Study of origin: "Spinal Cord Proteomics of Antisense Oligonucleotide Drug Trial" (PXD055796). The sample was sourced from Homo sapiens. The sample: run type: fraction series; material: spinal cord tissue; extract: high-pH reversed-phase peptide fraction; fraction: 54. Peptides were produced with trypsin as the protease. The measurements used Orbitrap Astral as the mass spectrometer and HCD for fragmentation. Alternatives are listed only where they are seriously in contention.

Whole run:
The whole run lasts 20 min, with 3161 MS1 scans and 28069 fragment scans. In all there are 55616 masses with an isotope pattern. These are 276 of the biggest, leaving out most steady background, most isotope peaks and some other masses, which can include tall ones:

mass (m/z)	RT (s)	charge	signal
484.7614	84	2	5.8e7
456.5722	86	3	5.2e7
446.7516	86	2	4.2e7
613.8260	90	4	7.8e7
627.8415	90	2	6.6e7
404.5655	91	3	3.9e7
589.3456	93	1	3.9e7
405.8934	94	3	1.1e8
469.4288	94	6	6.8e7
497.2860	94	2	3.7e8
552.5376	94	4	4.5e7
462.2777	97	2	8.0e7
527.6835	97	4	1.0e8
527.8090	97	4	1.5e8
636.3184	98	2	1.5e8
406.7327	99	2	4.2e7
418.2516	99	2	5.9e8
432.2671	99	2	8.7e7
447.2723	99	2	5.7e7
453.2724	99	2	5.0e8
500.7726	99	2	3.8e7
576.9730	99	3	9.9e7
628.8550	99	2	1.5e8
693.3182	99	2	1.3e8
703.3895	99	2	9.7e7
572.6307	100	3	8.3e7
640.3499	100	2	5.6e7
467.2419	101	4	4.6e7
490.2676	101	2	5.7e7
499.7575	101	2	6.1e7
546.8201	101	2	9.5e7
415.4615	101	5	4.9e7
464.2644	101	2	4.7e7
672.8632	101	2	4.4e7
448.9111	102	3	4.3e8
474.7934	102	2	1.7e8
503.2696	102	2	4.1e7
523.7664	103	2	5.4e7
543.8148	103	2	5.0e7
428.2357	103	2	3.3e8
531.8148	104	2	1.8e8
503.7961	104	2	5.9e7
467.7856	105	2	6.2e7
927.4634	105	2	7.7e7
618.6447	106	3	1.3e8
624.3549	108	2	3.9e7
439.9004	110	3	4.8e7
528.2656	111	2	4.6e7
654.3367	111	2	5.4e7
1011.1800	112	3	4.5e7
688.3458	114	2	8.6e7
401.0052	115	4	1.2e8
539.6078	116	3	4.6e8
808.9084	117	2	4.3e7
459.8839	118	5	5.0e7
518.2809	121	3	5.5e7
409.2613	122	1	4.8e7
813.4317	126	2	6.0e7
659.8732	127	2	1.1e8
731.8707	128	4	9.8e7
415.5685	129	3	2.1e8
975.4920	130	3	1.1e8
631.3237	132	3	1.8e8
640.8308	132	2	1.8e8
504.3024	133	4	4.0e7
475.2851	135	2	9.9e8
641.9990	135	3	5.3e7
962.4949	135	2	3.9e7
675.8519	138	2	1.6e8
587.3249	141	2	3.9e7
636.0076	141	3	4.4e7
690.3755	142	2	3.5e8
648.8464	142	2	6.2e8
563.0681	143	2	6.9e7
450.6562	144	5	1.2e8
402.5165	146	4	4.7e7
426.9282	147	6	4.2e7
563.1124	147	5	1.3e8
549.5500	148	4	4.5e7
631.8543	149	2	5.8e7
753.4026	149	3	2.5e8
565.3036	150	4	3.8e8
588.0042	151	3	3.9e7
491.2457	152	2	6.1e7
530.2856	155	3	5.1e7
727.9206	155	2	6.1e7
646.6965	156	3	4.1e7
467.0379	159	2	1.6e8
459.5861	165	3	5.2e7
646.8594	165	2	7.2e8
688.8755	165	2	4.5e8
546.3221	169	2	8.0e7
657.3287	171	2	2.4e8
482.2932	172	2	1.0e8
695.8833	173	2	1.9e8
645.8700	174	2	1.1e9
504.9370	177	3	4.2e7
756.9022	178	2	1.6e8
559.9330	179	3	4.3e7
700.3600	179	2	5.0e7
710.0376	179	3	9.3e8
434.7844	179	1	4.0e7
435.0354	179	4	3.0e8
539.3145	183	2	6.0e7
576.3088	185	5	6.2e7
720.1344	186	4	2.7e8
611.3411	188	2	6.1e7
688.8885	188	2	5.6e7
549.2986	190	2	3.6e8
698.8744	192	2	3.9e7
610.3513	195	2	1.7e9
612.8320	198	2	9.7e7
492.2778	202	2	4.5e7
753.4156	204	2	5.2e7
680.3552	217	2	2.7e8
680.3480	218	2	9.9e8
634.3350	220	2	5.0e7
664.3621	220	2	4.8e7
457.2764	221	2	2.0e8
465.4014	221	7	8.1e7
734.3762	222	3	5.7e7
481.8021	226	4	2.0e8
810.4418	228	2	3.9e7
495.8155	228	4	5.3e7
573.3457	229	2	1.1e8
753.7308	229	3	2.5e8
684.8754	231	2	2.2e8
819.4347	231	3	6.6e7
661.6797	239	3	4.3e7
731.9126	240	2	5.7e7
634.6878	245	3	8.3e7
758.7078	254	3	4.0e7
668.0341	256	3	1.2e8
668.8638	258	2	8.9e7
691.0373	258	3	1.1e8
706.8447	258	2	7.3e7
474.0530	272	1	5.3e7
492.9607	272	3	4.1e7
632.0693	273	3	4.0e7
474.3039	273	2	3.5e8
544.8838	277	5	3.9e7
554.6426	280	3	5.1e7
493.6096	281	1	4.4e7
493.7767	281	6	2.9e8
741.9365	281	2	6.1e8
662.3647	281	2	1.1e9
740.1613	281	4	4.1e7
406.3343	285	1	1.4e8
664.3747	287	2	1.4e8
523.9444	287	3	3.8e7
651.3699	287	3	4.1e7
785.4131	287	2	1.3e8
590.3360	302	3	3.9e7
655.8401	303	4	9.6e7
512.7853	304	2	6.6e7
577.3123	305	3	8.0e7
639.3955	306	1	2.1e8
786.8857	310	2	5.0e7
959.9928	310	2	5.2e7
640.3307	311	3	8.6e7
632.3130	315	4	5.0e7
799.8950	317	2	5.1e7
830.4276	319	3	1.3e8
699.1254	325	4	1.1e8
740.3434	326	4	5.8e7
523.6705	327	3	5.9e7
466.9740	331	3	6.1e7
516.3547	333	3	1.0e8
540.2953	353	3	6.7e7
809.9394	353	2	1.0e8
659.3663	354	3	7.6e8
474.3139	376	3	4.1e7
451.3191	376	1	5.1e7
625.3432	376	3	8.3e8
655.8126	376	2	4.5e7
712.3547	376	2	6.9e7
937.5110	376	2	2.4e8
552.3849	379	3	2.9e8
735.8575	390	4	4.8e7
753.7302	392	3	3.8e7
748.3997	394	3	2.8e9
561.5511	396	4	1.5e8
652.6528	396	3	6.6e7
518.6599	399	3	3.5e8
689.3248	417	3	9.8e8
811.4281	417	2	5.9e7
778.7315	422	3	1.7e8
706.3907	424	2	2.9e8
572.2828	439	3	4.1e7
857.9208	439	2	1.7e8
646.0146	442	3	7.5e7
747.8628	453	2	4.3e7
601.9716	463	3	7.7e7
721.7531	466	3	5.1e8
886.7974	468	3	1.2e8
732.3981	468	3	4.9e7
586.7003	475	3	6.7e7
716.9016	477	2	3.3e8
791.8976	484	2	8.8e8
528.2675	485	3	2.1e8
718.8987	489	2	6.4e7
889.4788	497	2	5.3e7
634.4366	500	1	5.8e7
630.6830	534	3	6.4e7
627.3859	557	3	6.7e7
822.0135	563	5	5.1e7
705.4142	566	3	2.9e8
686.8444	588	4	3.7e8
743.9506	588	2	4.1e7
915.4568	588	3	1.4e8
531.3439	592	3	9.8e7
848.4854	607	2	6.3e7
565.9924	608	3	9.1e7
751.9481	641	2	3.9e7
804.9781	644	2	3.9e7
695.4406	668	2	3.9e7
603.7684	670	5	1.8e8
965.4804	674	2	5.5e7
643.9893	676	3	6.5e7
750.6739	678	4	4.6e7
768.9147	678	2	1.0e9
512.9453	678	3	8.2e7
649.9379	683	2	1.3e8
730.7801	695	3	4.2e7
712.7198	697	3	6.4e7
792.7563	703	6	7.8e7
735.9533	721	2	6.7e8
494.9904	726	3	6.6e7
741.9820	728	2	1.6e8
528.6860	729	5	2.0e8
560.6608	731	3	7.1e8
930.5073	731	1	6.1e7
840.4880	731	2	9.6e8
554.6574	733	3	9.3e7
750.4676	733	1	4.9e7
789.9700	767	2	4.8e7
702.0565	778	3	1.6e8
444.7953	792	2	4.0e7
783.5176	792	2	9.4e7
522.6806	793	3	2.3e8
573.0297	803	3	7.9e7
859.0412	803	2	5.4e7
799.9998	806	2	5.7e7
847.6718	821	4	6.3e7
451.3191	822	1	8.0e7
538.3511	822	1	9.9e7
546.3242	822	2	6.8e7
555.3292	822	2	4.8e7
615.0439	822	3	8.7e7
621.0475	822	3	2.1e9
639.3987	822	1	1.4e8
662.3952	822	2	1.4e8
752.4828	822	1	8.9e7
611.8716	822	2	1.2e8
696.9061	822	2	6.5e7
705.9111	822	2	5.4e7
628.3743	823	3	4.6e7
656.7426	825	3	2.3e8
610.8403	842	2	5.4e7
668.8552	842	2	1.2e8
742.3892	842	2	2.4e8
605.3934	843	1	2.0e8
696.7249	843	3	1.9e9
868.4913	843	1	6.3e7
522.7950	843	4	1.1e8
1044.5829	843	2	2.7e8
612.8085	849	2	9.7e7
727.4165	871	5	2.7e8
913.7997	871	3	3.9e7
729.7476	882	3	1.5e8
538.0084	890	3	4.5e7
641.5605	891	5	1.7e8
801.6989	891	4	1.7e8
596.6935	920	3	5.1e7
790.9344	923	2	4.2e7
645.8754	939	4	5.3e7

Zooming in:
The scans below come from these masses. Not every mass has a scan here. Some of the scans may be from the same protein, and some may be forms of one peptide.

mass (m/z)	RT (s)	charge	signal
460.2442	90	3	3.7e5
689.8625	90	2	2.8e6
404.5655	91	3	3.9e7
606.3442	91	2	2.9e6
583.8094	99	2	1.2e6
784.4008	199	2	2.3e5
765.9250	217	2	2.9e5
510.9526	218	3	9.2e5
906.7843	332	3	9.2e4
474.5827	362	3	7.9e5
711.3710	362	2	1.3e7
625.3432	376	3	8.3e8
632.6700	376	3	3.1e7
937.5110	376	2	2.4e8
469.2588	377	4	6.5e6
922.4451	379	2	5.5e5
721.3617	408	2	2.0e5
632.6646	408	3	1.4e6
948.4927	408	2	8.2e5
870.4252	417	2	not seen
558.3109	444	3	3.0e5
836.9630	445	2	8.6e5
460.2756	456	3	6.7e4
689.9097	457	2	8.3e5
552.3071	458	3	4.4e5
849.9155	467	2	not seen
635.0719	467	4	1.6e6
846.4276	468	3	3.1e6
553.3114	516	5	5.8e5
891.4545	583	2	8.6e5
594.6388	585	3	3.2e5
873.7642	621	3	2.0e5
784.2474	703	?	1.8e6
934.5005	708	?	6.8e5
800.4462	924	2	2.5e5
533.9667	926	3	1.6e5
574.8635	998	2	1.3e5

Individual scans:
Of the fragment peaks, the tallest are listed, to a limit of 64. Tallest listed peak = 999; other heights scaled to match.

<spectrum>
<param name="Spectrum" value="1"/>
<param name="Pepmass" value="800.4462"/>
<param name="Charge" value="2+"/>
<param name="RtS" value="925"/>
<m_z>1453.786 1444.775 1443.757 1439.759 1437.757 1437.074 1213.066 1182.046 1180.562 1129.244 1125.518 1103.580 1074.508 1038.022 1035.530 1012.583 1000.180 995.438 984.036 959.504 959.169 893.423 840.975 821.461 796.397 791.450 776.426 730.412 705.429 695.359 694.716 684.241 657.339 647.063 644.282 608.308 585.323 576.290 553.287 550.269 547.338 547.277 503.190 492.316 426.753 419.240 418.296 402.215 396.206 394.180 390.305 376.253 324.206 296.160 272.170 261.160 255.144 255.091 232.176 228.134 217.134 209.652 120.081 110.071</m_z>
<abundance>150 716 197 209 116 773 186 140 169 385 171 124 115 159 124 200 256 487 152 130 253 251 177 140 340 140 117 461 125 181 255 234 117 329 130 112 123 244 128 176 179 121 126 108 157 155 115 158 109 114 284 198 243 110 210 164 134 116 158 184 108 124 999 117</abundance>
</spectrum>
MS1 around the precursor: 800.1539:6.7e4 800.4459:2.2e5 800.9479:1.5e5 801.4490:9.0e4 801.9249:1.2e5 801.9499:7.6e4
Ranking: {"(+304.21)-LEWFSTLFPR": "probable, 90%"}
Peak labels:
272.17 → y2
419.24 → y3
418.30 → b1
547.34 → b2
255.14 → y2-NH3
402.22 → y3-NH3
1035.53 → y8-H2O
390.31 → a1
705.43 → a3
791.45 → precursor-H2O^2
120.08 → F immonium

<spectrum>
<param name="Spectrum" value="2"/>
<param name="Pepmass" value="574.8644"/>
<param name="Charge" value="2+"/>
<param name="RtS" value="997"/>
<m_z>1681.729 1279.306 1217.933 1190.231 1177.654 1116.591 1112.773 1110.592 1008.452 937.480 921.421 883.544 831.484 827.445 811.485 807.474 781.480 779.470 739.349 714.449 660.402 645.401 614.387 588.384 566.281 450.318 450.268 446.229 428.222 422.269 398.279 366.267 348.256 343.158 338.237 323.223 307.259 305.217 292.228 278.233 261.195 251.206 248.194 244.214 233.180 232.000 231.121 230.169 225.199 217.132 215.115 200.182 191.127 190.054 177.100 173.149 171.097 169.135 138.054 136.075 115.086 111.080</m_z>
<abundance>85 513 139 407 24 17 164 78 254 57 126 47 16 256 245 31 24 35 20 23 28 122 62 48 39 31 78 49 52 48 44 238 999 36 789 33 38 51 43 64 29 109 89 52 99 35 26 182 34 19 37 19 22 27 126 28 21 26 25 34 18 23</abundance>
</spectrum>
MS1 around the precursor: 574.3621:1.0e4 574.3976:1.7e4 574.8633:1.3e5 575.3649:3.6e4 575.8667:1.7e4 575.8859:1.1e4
Ranking: unknown

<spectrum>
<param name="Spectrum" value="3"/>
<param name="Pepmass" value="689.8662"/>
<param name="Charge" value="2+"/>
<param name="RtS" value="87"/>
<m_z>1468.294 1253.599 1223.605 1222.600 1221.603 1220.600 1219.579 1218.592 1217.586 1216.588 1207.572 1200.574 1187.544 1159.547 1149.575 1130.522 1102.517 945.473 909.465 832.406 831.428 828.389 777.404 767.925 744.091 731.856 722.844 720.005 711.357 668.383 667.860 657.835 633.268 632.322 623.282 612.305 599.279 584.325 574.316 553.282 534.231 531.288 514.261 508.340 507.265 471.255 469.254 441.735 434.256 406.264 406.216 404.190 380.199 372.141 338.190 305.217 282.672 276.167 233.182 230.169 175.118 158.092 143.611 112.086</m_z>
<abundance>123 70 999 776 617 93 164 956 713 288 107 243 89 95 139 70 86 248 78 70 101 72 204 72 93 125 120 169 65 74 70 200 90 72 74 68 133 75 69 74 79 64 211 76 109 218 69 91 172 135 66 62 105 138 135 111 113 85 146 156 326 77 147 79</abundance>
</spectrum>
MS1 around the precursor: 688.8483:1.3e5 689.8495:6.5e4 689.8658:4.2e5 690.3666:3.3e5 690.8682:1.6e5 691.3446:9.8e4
Ranking: {"(+304.21)-EGGQTAPASTR": "confident, 99%"}
Peak labels:
175.12 → y1
276.17 → y2
531.29 → y5
831.43 → y8
945.47 → y10
434.26 → b1
777.40 → b5
158.09 → y1-NH3
514.26 → y5-NH3
406.26 → a1
112.09 → R-NH3 immonium

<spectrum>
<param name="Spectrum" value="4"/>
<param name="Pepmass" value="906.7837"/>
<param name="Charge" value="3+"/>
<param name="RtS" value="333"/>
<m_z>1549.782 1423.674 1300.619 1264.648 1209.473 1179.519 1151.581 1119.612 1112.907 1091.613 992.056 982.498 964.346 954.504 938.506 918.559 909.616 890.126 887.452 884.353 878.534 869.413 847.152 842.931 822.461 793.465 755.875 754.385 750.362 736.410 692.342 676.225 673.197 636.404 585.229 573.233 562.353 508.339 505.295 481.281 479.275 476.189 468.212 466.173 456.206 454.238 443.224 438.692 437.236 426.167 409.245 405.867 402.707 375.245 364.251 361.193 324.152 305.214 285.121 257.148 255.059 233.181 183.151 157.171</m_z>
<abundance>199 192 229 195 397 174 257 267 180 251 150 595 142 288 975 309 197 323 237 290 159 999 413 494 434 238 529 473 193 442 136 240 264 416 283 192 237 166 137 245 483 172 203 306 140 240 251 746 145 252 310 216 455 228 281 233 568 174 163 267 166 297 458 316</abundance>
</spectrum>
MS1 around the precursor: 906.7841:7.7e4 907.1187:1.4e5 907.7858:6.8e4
Ranking: {"(+304.21)-SSSTSDIPEPLC(+57.02)SDSSQGQK(+304.21)": "probable, 90%"}
Peak labels:
636.40 → y3
938.51 → y6
1300.62 → y9
755.88 → y11^2
479.28 → b2
754.39 → b5
869.41 → b6
982.50 → b7
562.35 → y2-NH3
364.25 → a1
954.50 → a7
324.15 → internal PEP
437.24 → internal IPEP
573.23 → internal PLC(+57.02)SD
305.21 → cleaved tag

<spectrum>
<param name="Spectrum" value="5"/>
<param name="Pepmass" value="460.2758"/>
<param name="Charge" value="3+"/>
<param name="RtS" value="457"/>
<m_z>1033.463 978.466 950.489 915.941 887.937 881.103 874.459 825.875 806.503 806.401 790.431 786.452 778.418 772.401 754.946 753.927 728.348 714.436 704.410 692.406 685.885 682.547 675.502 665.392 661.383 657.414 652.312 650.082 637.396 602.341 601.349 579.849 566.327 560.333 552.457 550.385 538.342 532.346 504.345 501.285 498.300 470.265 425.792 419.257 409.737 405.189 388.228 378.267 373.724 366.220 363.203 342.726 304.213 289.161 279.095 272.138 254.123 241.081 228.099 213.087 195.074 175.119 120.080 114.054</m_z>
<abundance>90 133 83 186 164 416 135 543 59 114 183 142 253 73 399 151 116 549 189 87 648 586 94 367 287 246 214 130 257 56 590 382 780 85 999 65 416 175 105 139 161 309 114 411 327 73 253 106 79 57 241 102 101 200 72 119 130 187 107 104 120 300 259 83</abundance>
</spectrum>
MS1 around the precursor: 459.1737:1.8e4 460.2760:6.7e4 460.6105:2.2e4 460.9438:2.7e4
Ranking: {"(+304.21)-NFVINVVNR": "confident, 99%"}
Peak labels:
175.12 → y1
289.16 → y2
388.23 → y3
601.35 → y5
714.44 → y6
419.26 → b1
566.33 → b2
665.39 → b3
272.14 → y2-NH3
470.27 → y4-NH3
637.40 → a3
120.08 → F immonium

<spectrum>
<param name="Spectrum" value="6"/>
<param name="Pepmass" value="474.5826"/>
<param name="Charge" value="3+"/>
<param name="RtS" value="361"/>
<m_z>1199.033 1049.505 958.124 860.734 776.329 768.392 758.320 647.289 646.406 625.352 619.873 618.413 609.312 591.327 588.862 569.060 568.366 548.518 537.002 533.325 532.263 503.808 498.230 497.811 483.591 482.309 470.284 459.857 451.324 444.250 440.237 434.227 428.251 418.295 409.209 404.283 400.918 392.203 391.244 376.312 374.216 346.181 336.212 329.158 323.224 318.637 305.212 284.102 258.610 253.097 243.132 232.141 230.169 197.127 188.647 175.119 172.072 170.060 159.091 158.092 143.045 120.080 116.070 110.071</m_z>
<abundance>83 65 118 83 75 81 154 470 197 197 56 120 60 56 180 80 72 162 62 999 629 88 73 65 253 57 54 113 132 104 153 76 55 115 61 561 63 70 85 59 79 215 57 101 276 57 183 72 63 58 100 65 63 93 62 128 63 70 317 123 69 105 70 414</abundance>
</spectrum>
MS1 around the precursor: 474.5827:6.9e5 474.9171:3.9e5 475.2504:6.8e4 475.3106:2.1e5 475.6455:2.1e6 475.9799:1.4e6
Ranking: {"(+304.21)-VELEDWNGR": "confident, 99%"}
Peak labels:
175.12 → y1
232.14 → y2
346.18 → y3
532.26 → y4
647.29 → y5
776.33 → y6
404.28 → b1
533.33 → b2
646.41 → b3
158.09 → y1-NH3
329.16 → y3-NH3
758.32 → y6-H2O
618.41 → a3
172.07 → internal NG
243.13 → internal EL
159.09 → W immonium
305.21 → cleaved tag

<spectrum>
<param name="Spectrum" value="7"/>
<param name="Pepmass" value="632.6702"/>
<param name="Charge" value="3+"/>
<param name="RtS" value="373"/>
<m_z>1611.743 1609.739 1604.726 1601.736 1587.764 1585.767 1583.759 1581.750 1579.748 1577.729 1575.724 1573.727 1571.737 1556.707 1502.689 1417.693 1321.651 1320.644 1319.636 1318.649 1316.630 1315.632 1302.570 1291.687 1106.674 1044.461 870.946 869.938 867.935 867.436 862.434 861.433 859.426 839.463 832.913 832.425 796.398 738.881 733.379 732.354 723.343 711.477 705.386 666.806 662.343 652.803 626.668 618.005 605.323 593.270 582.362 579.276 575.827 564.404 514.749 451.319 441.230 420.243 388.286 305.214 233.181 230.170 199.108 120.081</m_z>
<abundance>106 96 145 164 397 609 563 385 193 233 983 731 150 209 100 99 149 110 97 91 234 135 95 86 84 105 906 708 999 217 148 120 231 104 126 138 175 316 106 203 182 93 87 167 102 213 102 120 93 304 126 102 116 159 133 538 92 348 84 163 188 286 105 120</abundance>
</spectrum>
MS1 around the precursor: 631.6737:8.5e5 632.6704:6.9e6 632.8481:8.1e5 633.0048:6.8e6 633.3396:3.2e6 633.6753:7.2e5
Ranking: {"(+304.21)-DNAGAATEEFIK(+304.21), carrying a sodium ion in place of a proton (+21.982 Da) at an undetermined site": "possible, 40%"}
Peak labels:
451.32 → y1
564.40 → y2
711.48 → y3
1291.69 → y9
738.88 → y11^2
420.24 → b1
605.32 → b3
662.34 → b4
733.38 → b5
705.39 → a5
626.67 → precursor-H2O^3
120.08 → F immonium
305.21 → cleaved tag

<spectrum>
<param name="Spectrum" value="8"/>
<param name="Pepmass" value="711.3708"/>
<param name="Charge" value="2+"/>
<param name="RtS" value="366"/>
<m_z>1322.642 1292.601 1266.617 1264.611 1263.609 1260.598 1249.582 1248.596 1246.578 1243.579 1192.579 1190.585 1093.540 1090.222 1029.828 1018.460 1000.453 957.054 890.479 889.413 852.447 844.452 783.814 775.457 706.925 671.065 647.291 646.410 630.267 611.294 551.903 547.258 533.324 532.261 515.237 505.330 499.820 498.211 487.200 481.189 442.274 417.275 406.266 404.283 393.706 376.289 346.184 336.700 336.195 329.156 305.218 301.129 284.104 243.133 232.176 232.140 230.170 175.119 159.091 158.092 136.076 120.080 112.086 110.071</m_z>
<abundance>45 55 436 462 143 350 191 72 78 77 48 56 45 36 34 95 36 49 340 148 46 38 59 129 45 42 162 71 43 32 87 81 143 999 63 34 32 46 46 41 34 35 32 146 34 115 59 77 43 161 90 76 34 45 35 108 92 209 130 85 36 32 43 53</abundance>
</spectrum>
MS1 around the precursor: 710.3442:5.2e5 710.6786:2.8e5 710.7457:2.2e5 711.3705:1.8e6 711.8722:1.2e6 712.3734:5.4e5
Same neutral mass as scan 6, at another charge and at about the same time. Recurring here: that scan's b1, b2, b3, y1, y2, y3, y4 and y5.
Ranking: {"(+304.21)-VELEDWNGR": "confident, 99%"}
Peak labels:
175.12 → y1
232.14 → y2
346.18 → y3
532.26 → y4
647.29 → y5
889.41 → y7
1018.46 → y8
404.28 → b1
533.32 → b2
646.41 → b3
775.46 → b4
890.48 → b5
1190.59 → b7
158.09 → y1-NH3
329.16 → y3-NH3
515.24 → y4-NH3
630.27 → y5-NH3
1000.45 → y8-H2O
376.29 → a1
505.33 → a2
243.13 → internal EL
301.13 → internal WN
487.20 → internal ELED
112.09 → R-NH3 immonium
159.09 → W immonium

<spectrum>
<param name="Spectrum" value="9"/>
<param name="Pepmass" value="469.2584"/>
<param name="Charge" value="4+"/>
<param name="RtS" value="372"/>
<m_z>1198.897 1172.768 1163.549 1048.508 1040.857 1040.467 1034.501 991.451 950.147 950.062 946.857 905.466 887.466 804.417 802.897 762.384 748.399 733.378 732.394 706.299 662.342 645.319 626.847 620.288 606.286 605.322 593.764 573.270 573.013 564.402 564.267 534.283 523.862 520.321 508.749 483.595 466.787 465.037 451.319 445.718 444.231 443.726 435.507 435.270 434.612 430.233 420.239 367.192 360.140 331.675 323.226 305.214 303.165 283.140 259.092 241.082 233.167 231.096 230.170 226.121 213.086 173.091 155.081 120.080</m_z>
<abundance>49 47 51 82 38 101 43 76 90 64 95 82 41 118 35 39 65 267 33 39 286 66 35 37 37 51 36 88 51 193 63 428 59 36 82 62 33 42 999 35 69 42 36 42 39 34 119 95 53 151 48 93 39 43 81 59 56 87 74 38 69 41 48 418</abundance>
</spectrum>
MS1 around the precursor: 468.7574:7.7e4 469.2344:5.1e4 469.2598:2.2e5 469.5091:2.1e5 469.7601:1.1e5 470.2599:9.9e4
Ranking: {"(+304.21)-DNAGAATEEFIK(+304.21)": "confident, 99%"}
Peak labels:
451.32 → y1
564.40 → y2
420.24 → b1
534.28 → b2
605.32 → b3
662.34 → b4
733.38 → b5
804.42 → b6
905.47 → b7
1034.50 → b8
1163.55 → b9
626.85 → y9-NH3^2
645.32 → b4-NH3
155.08 → internal AT-H2O
173.09 → internal AT
213.09 → internal TE-H2O
231.10 → internal TE
241.08 → internal EE-H2O
259.09 → internal EE
360.14 → internal TEE
120.08 → F immonium
305.21 → cleaved tag

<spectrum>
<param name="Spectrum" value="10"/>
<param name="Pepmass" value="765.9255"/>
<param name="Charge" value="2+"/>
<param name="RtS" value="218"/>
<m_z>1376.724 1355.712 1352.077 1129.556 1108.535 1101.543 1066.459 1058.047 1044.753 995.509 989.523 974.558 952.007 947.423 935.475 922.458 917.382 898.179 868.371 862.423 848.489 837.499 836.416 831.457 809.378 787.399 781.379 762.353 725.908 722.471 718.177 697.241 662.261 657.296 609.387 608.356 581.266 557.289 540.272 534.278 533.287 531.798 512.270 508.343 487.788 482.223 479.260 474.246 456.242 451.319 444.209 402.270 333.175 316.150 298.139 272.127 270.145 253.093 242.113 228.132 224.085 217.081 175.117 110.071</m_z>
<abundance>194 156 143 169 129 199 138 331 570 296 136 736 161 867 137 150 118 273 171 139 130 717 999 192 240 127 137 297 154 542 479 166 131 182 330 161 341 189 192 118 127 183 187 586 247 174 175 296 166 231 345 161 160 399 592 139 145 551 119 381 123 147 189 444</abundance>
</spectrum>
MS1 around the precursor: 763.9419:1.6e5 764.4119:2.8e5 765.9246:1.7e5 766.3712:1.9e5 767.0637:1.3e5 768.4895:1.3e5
Ranking: {"DTVQIHDITGK(+304.21)": "confident, 99%"}
Peak labels:
451.32 → y1
508.34 → y2
609.39 → y3
722.47 → y4
837.50 → y5
974.56 → y6
487.79 → y6^2
608.36 → y8^2
217.08 → b2
316.15 → b3
444.21 → b4
557.29 → b5
809.38 → b7
922.46 → b8
298.14 → b3-H2O
540.27 → b5-NH3
781.38 → a7
479.26 → internal IHDI
110.07 → H immonium

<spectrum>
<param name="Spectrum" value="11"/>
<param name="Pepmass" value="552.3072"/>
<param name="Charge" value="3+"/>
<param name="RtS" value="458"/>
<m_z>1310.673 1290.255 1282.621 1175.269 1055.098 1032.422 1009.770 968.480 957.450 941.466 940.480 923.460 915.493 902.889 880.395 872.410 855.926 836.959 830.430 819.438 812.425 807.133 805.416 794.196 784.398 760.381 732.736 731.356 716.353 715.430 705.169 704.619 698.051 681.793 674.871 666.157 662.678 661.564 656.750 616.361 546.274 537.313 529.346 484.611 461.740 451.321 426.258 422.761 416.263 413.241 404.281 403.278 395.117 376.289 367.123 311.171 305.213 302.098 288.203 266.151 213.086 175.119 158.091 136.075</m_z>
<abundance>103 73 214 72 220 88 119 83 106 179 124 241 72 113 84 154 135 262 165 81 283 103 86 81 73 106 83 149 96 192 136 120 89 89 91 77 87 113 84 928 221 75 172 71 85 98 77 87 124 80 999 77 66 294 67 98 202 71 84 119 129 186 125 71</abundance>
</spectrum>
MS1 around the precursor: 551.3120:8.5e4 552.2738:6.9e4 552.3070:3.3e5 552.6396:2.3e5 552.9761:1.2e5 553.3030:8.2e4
Ranking: {"(+304.21)-VPDVQD(-18.01)GELQLR": "possible, 50%", "(+304.21)-VPDVQDGE(-18.01)LQLR": "unlikely, 30%"}
Localization is not certain.
Peak labels, taking the likeliest candidate:
175.12 → y1
288.20 → y2
416.26 → y3
529.35 → y4
812.43 → y7
940.48 → y8
404.28 → b1
616.36 → b3
715.43 → b4
158.09 → y1-NH3
923.46 → y8-NH3
461.74 → y8-H2O^2
376.29 → a1
213.09 → internal PD
305.21 → cleaved tag

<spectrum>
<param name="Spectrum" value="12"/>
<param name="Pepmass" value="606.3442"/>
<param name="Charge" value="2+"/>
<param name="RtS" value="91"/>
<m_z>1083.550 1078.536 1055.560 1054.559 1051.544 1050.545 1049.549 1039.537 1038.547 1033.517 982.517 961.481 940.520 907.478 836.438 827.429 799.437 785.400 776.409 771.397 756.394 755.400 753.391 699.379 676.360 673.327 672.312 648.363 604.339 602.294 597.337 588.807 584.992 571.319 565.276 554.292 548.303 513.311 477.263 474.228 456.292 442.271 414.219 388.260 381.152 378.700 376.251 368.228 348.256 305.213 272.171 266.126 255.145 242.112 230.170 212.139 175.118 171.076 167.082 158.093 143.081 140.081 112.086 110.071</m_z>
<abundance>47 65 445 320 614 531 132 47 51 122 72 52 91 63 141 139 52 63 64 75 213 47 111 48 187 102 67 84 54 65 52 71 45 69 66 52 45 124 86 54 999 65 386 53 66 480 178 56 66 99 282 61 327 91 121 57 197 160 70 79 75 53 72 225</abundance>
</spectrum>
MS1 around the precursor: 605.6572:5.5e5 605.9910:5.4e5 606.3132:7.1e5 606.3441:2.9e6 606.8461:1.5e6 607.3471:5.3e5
Ranking: {"(+304.21)-AHQDALPR": "confident, 99%"}
Peak labels:
175.12 → y1
272.17 → y2
456.29 → y4
571.32 → y5
699.38 → y6
836.44 → y7
376.25 → b1
513.31 → b2
756.39 → b4
378.70 → b4^2
827.43 → b5
414.22 → b5^2
940.52 → b6
158.09 → y1-NH3
255.15 → y2-NH3
368.23 → y3-NH3
554.29 → y5-NH3
348.26 → a1
799.44 → a5
597.34 → precursor-H2O^2
266.13 → internal HQ
381.15 → internal HQD
110.07 → H immonium
112.09 → R-NH3 immonium
305.21 → cleaved tag

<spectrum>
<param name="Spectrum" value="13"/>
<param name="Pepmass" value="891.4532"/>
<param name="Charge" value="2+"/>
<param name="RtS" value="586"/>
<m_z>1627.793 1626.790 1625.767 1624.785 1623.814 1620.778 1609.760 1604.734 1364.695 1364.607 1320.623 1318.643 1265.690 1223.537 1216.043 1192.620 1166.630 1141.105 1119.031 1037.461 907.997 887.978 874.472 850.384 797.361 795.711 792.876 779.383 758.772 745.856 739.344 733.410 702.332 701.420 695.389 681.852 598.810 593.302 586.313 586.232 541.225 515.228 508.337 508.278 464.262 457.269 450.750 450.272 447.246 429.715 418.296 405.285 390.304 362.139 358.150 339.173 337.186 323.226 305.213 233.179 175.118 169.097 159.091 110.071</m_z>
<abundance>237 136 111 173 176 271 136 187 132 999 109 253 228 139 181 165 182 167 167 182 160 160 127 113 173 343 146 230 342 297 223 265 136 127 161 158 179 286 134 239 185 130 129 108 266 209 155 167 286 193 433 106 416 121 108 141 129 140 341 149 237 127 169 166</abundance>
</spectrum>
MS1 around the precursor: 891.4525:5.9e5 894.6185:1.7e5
Ranking: {"(+304.21)-LPTEEEWEFAAR": "confident, 99%"}
Peak labels:
175.12 → y1
464.26 → y4
593.30 → y5
779.38 → y6
1037.46 → y8
1364.61 → y11
418.30 → b1
874.47 → b5
1318.64 → b8
390.30 → a1
586.23 → internal PTEEE
159.09 → W immonium
305.21 → cleaved tag

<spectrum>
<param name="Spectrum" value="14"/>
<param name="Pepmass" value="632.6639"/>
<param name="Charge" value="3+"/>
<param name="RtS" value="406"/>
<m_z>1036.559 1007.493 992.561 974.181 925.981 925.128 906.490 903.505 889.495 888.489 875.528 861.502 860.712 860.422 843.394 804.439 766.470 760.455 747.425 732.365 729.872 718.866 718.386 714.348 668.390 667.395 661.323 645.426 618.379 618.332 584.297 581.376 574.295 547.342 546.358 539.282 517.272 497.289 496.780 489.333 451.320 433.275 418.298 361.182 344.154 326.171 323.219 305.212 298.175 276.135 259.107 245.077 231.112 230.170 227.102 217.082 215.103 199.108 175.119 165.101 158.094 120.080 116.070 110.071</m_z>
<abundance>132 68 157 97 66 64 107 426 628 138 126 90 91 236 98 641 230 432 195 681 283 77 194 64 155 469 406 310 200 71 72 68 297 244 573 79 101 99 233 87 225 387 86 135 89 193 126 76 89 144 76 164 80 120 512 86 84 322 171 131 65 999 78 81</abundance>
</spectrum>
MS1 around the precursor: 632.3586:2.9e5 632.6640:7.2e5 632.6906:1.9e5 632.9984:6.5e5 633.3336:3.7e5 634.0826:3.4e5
Ranking: {"(+304.21)-QLVDEFQASGGVGER": "confident, 99%"}
Peak labels:
175.12 → y1
361.18 → y3
517.27 → y5
574.30 → y6
661.32 → y7
732.37 → y8
860.42 → y9
1007.49 → y10
433.28 → b1
546.36 → b2
645.43 → b3
760.46 → b4
889.50 → b5
1036.56 → b6
158.09 → y1-NH3
344.15 → y3-NH3
714.35 → y8-H2O
843.39 → y9-NH3
861.50 → a5
215.10 → internal VD
217.08 → internal DE-CO
245.08 → internal DE
276.14 → internal FQ
120.08 → F immonium
305.21 → cleaved tag
Apparently also in the isolation window: (+304.21)-LEAEGVPEVSEK(+304.21)/3 at m/z 632.36, with y1 451.32, b2 547.34, b3 618.38, y3 667.40, b4 747.43, b5 804.44, b6 903.51, y6 992.56

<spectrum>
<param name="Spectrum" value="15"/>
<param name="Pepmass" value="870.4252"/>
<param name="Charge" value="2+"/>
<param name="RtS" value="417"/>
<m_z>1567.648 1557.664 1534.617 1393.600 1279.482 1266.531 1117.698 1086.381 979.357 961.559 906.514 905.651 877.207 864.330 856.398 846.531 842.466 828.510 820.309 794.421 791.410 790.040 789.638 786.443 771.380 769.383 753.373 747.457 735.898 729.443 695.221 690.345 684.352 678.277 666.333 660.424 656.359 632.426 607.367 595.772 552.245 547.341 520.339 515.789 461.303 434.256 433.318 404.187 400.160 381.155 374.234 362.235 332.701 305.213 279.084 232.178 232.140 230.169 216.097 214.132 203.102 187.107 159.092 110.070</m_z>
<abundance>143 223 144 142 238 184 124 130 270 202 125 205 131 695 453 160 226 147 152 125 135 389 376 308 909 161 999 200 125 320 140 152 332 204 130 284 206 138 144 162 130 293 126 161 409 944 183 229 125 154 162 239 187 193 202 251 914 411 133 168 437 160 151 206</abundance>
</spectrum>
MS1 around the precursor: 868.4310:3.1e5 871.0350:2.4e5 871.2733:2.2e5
Ranking: {"(+304.21)-EILSVDC(+57.02)STNNPS": "confident, 99%"}
Peak labels:
203.10 → y2
434.26 → b1
547.34 → b2
660.42 → b3
747.46 → b4
846.53 → b5
961.56 → b6
729.44 → b4-H2O
828.51 → b5-H2O
632.43 → a3
305.21 → cleaved tag

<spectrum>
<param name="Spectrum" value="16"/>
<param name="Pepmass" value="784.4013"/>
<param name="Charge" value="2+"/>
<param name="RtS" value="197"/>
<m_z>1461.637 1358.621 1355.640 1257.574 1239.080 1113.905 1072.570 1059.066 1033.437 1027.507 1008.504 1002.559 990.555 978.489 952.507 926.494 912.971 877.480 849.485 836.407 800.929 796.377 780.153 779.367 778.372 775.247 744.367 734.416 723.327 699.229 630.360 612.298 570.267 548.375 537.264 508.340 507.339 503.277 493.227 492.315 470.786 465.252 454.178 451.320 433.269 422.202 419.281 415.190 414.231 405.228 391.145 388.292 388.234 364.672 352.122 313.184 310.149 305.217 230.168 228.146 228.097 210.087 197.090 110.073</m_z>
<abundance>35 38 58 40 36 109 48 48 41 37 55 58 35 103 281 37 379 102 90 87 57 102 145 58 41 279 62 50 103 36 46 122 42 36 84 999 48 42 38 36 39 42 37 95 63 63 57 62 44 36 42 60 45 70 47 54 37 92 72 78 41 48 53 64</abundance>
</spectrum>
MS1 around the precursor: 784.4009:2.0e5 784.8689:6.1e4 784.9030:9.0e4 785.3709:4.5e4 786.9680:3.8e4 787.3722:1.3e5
Ranking: unknown

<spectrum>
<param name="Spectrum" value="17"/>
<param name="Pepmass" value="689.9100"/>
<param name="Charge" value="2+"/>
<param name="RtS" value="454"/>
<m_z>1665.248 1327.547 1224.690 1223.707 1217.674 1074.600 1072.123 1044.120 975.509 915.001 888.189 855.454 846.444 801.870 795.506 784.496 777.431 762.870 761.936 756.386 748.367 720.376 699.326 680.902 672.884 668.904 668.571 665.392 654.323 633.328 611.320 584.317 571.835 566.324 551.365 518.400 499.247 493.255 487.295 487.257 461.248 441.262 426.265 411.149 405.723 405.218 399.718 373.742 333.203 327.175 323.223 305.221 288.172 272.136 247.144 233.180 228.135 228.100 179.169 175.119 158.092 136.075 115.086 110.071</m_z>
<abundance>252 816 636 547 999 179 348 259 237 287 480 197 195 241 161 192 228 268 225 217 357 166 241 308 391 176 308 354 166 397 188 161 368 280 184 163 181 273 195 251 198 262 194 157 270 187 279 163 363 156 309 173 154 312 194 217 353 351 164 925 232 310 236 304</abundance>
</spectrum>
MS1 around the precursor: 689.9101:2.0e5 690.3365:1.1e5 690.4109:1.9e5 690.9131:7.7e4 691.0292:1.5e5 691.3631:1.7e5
Same neutral mass as scan 5, in a different charge state and at about the same time. Recurring here: scan 5's b2, b3 and y1.
Ranking: {"(+304.21)-NFVINVVNR": "probable, 90%"}
Peak labels:
175.12 → y1
487.30 → y4
566.32 → b2
665.39 → b3
158.09 → y1-NH3
272.14 → y2-NH3
584.32 → y5-NH3
680.90 → precursor-H2O^2

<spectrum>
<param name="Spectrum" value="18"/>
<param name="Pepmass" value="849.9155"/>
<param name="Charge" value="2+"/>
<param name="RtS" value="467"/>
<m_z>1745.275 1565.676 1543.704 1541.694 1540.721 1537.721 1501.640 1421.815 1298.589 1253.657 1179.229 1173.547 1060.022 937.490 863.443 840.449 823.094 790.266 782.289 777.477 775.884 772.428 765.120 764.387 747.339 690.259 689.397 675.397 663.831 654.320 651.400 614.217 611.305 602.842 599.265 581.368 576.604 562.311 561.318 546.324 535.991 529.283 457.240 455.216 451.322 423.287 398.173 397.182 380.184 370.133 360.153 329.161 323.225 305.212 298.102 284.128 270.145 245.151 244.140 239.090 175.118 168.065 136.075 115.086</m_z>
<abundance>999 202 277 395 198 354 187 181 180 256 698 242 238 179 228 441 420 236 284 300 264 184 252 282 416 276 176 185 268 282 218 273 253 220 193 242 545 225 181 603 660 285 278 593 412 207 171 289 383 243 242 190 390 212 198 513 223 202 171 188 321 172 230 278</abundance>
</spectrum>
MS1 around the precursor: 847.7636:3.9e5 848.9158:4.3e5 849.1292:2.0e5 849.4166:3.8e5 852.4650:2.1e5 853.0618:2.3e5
Ranking: unidentified

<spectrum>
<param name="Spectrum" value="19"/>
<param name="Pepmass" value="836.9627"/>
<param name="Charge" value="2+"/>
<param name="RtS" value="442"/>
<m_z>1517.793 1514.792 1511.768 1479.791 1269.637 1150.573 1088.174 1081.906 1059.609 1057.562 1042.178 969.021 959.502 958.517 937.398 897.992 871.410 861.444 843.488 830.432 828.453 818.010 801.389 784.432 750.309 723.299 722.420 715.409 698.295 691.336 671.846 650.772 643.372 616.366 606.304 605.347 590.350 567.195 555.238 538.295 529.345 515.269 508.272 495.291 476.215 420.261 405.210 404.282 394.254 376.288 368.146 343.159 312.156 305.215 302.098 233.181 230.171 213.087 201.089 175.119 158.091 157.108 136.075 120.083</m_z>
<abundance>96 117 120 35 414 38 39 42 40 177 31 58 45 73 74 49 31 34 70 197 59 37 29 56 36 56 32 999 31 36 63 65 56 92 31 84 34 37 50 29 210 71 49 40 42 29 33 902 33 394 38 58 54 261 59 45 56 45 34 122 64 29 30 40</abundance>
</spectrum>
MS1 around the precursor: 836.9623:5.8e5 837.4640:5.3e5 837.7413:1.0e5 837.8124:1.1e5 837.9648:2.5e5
Ranking: {"(+304.21)-VPDVQDGELQLR": "confident, 99%"}
Peak labels:
175.12 → y1
529.35 → y4
715.41 → y6
830.43 → y7
1057.56 → y9
1269.64 → y11
404.28 → b1
616.37 → b3
843.49 → b5
958.52 → b6
157.11 → y1-H2O
158.09 → y1-NH3
376.29 → a1
828.45 → precursor-NH3^2
213.09 → internal PD
302.10 → internal DGE
312.16 → internal PDV
343.16 → internal DVQ
555.24 → internal PDVQD
305.22 → cleaved tag

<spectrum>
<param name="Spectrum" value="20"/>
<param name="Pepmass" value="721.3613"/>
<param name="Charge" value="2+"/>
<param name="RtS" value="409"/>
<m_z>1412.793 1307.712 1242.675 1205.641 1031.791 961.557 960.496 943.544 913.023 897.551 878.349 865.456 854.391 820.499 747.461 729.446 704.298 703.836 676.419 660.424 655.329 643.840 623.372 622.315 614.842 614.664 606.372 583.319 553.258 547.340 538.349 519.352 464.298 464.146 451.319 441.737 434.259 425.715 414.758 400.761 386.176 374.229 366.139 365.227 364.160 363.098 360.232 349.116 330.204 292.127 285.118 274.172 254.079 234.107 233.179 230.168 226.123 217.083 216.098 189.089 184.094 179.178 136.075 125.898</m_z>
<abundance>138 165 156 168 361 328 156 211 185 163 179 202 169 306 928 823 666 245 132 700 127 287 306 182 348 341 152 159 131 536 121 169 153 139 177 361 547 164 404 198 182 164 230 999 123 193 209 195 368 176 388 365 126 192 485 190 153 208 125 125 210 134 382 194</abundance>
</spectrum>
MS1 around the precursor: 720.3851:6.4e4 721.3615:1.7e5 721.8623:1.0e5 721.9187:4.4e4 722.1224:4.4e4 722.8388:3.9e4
Relative to scan 15, this peptide measures about 298.13 Da lighter. Shared peaks include scan 15's b1, b2, b3, b4 and b6.
Ranking: {"(+304.21)-EILSVDC(+57.02)STN": "confident, 99%"}
Peak labels:
234.11 → y2
434.26 → b1
547.34 → b2
660.42 → b3
747.46 → b4
961.56 → b6
216.10 → y2-H2O
217.08 → y2-NH3
464.15 → y4-NH3
878.35 → y8-NH3
729.45 → b4-H2O
943.54 → b6-H2O
519.35 → a2
349.12 → internal C(+57.02)ST
363.10 → internal DC(+57.02)S

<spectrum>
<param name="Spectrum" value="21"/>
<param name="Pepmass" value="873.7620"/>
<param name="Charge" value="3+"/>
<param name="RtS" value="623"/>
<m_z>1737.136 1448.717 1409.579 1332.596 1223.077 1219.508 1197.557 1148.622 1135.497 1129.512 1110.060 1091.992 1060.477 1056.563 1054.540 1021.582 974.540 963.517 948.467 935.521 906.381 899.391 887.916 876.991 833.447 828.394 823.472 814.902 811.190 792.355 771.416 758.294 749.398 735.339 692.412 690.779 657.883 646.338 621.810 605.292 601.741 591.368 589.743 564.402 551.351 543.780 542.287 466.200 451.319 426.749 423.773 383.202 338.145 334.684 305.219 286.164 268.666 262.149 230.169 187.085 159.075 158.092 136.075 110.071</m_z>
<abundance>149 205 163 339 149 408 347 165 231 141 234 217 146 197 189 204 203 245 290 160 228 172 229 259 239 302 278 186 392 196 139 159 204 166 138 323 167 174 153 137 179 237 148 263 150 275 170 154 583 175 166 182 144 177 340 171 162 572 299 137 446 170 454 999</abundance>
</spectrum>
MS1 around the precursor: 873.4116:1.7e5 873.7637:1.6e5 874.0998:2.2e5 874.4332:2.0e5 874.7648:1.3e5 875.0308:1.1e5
Ranking: {"(+304.21)-YAEC(+57.02)MEMLHEAQEELK(+304.21)": "confident, 99%"}
Peak labels:
451.32 → y1
564.40 → y2
1021.58 → y6
828.39 → b4
1219.51 → b7
1332.60 → b8
735.34 → b9^2
899.39 → b12^2
338.15 → internal HEA
110.07 → H immonium
136.08 → Y immonium

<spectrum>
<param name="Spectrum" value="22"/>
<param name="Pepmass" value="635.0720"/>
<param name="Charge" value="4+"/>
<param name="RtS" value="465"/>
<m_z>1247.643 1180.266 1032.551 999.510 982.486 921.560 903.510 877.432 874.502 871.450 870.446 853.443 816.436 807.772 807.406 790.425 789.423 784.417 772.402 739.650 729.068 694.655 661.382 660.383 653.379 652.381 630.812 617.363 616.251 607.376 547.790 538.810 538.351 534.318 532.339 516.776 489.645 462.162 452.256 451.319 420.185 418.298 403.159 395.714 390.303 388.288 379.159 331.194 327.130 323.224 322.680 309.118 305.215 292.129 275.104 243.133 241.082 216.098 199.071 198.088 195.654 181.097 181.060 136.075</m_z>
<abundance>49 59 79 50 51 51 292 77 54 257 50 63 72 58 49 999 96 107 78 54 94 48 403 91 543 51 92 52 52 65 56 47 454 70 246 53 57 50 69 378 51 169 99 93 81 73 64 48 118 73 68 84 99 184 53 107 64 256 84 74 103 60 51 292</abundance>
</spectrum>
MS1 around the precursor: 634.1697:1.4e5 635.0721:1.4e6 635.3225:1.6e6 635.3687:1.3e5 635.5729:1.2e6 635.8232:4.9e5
Ranking: {"(+304.21)-INEELESQYQQSMDSK(+304.21)": "confident, 99%"}
Peak labels:
451.32 → y1
538.35 → y2
653.38 → y3
784.42 → y4
871.45 → y5
999.51 → y6
418.30 → b1
532.34 → b2
661.38 → b3
790.43 → b4
903.51 → b5
1032.55 → b6
1247.64 → b8
853.44 → y5-H2O
982.49 → y6-NH3
390.30 → a1
630.81 → precursor-NH3^4
198.09 → internal SQ-H2O
216.10 → internal SQ
243.13 → internal EL
292.13 → internal QY
379.16 → internal SQY
420.19 → internal QYQ
462.16 → internal QSMD
136.08 → Y immonium
305.22 → cleaved tag

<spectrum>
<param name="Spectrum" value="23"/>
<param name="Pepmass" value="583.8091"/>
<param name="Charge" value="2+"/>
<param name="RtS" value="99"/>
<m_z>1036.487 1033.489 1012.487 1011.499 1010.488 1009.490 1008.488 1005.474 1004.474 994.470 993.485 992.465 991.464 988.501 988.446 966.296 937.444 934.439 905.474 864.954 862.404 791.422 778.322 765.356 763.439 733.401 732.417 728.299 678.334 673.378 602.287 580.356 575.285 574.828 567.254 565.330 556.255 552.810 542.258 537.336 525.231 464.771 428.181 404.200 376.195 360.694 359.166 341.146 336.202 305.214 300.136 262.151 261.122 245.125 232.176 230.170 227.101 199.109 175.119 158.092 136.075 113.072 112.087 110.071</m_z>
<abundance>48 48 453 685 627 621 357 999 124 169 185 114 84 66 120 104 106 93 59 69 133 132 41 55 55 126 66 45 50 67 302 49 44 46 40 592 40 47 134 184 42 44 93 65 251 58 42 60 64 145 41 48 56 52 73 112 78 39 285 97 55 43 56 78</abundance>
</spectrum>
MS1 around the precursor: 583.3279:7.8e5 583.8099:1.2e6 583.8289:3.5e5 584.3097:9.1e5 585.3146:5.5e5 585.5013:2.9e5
Ranking: {"(+304.21)-PYPENSR": "confident, 98%"}
Peak labels:
175.12 → y1
262.15 → y2
376.20 → y3
602.29 → y5
765.36 → y6
565.33 → b2
791.42 → b4
905.47 → b5
158.09 → y1-NH3
245.13 → y2-NH3
359.17 → y3-NH3
537.34 → a2
575.29 → precursor-NH3^2
341.15 → internal PEN
112.09 → R-NH3 immonium
136.08 → Y immonium
305.21 → cleaved tag

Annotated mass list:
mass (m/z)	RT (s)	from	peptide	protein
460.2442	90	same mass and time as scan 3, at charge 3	(+304.21)-EGGQTAPASTR	GSN
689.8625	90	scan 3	(+304.21)-EGGQTAPASTR	GSN
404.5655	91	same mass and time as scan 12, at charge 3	(+304.21)-AHQDALPR	CRAT
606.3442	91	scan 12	(+304.21)-AHQDALPR	CRAT
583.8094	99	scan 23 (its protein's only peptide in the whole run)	(+304.21)-PYPENSR	C1S (rests on one peptide)
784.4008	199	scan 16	unknown	-
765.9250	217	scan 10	DTVQIHDITGK(+304.21)	FGG
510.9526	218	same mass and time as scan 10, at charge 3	DTVQIHDITGK(+304.21)	FGG
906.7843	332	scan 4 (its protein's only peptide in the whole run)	(+304.21)-SSSTSDIPEPLC(+57.02)SDSSQGQK(+304.21)	RALGAPA2 (rests on one peptide)
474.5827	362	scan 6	(+304.21)-VELEDWNGR	FGG
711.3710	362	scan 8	(+304.21)-VELEDWNGR	FGG
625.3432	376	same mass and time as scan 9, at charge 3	(+304.21)-DNAGAATEEFIK(+304.21)	ALDOC
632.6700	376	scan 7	(+304.21)-DNAGAATEEFIK(+304.21), carrying a sodium ion in place of a proton (+21.982 Da) at an undetermined site (only a guess)	ALDOC, if the peptide is right
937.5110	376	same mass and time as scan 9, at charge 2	(+304.21)-DNAGAATEEFIK(+304.21)	ALDOC
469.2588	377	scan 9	(+304.21)-DNAGAATEEFIK(+304.21)	ALDOC
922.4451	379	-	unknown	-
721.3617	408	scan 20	(+304.21)-EILSVDC(+57.02)STN	CLU
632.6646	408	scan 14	(+304.21)-QLVDEFQASGGVGER	CRAT
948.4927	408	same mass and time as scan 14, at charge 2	(+304.21)-QLVDEFQASGGVGER	CRAT
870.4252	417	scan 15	(+304.21)-EILSVDC(+57.02)STNNPS	CLU
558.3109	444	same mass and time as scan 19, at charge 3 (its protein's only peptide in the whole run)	(+304.21)-VPDVQDGELQLR	PLEC (rests on one peptide)
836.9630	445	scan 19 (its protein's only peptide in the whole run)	(+304.21)-VPDVQDGELQLR	PLEC (rests on one peptide)
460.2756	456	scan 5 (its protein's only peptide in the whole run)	(+304.21)-NFVINVVNR	COL6A2 (rests on one peptide)
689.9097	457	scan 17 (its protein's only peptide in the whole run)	(+304.21)-NFVINVVNR	COL6A2 (rests on one peptide)
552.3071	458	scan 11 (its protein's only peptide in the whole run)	(+304.21)-VPDVQD(-18.01)GELQLR (site uncertain)	PLEC (rests on one peptide)
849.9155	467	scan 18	unknown	-
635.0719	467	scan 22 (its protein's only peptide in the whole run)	(+304.21)-INEELESQYQQSMDSK(+304.21)	SMAP (rests on one peptide)
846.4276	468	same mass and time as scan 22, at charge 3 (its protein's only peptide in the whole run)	(+304.21)-INEELESQYQQSMDSK(+304.21)	SMAP (rests on one peptide)
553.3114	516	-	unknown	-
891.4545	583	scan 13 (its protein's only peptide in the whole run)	(+304.21)-LPTEEEWEFAAR	SUMF2 (rests on one peptide)
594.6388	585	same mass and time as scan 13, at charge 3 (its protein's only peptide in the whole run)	(+304.21)-LPTEEEWEFAAR	SUMF2 (rests on one peptide)
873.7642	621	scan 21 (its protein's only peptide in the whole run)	(+304.21)-YAEC(+57.02)MEMLHEAQEELK(+304.21)	TRAK1 (rests on one peptide)
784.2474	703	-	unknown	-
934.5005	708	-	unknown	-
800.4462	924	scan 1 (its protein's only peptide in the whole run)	(+304.21)-LEWFSTLFPR	PRPF38B (rests on one peptide)
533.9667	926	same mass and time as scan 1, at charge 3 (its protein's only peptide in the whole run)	(+304.21)-LEWFSTLFPR	PRPF38B (rests on one peptide)
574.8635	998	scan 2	unknown	-

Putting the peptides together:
- Scans 6, 8 and 10: 2 peptides of Fibrinogen gamma chain (FGG, P02679). These scans cover residues 167-177 and 274-282 of its 453 residues.
- Scans 12 and 14: 2 peptides of Carnitine O-acetyltransferase (CRAT, P43155). These scans cover residues 30-37 and 68-82 of its 626 residues.
- Scans 15 and 20: 2 peptides of Clusterin (CLU, P10909). These scans cover residues 307-319 of its 449 residues.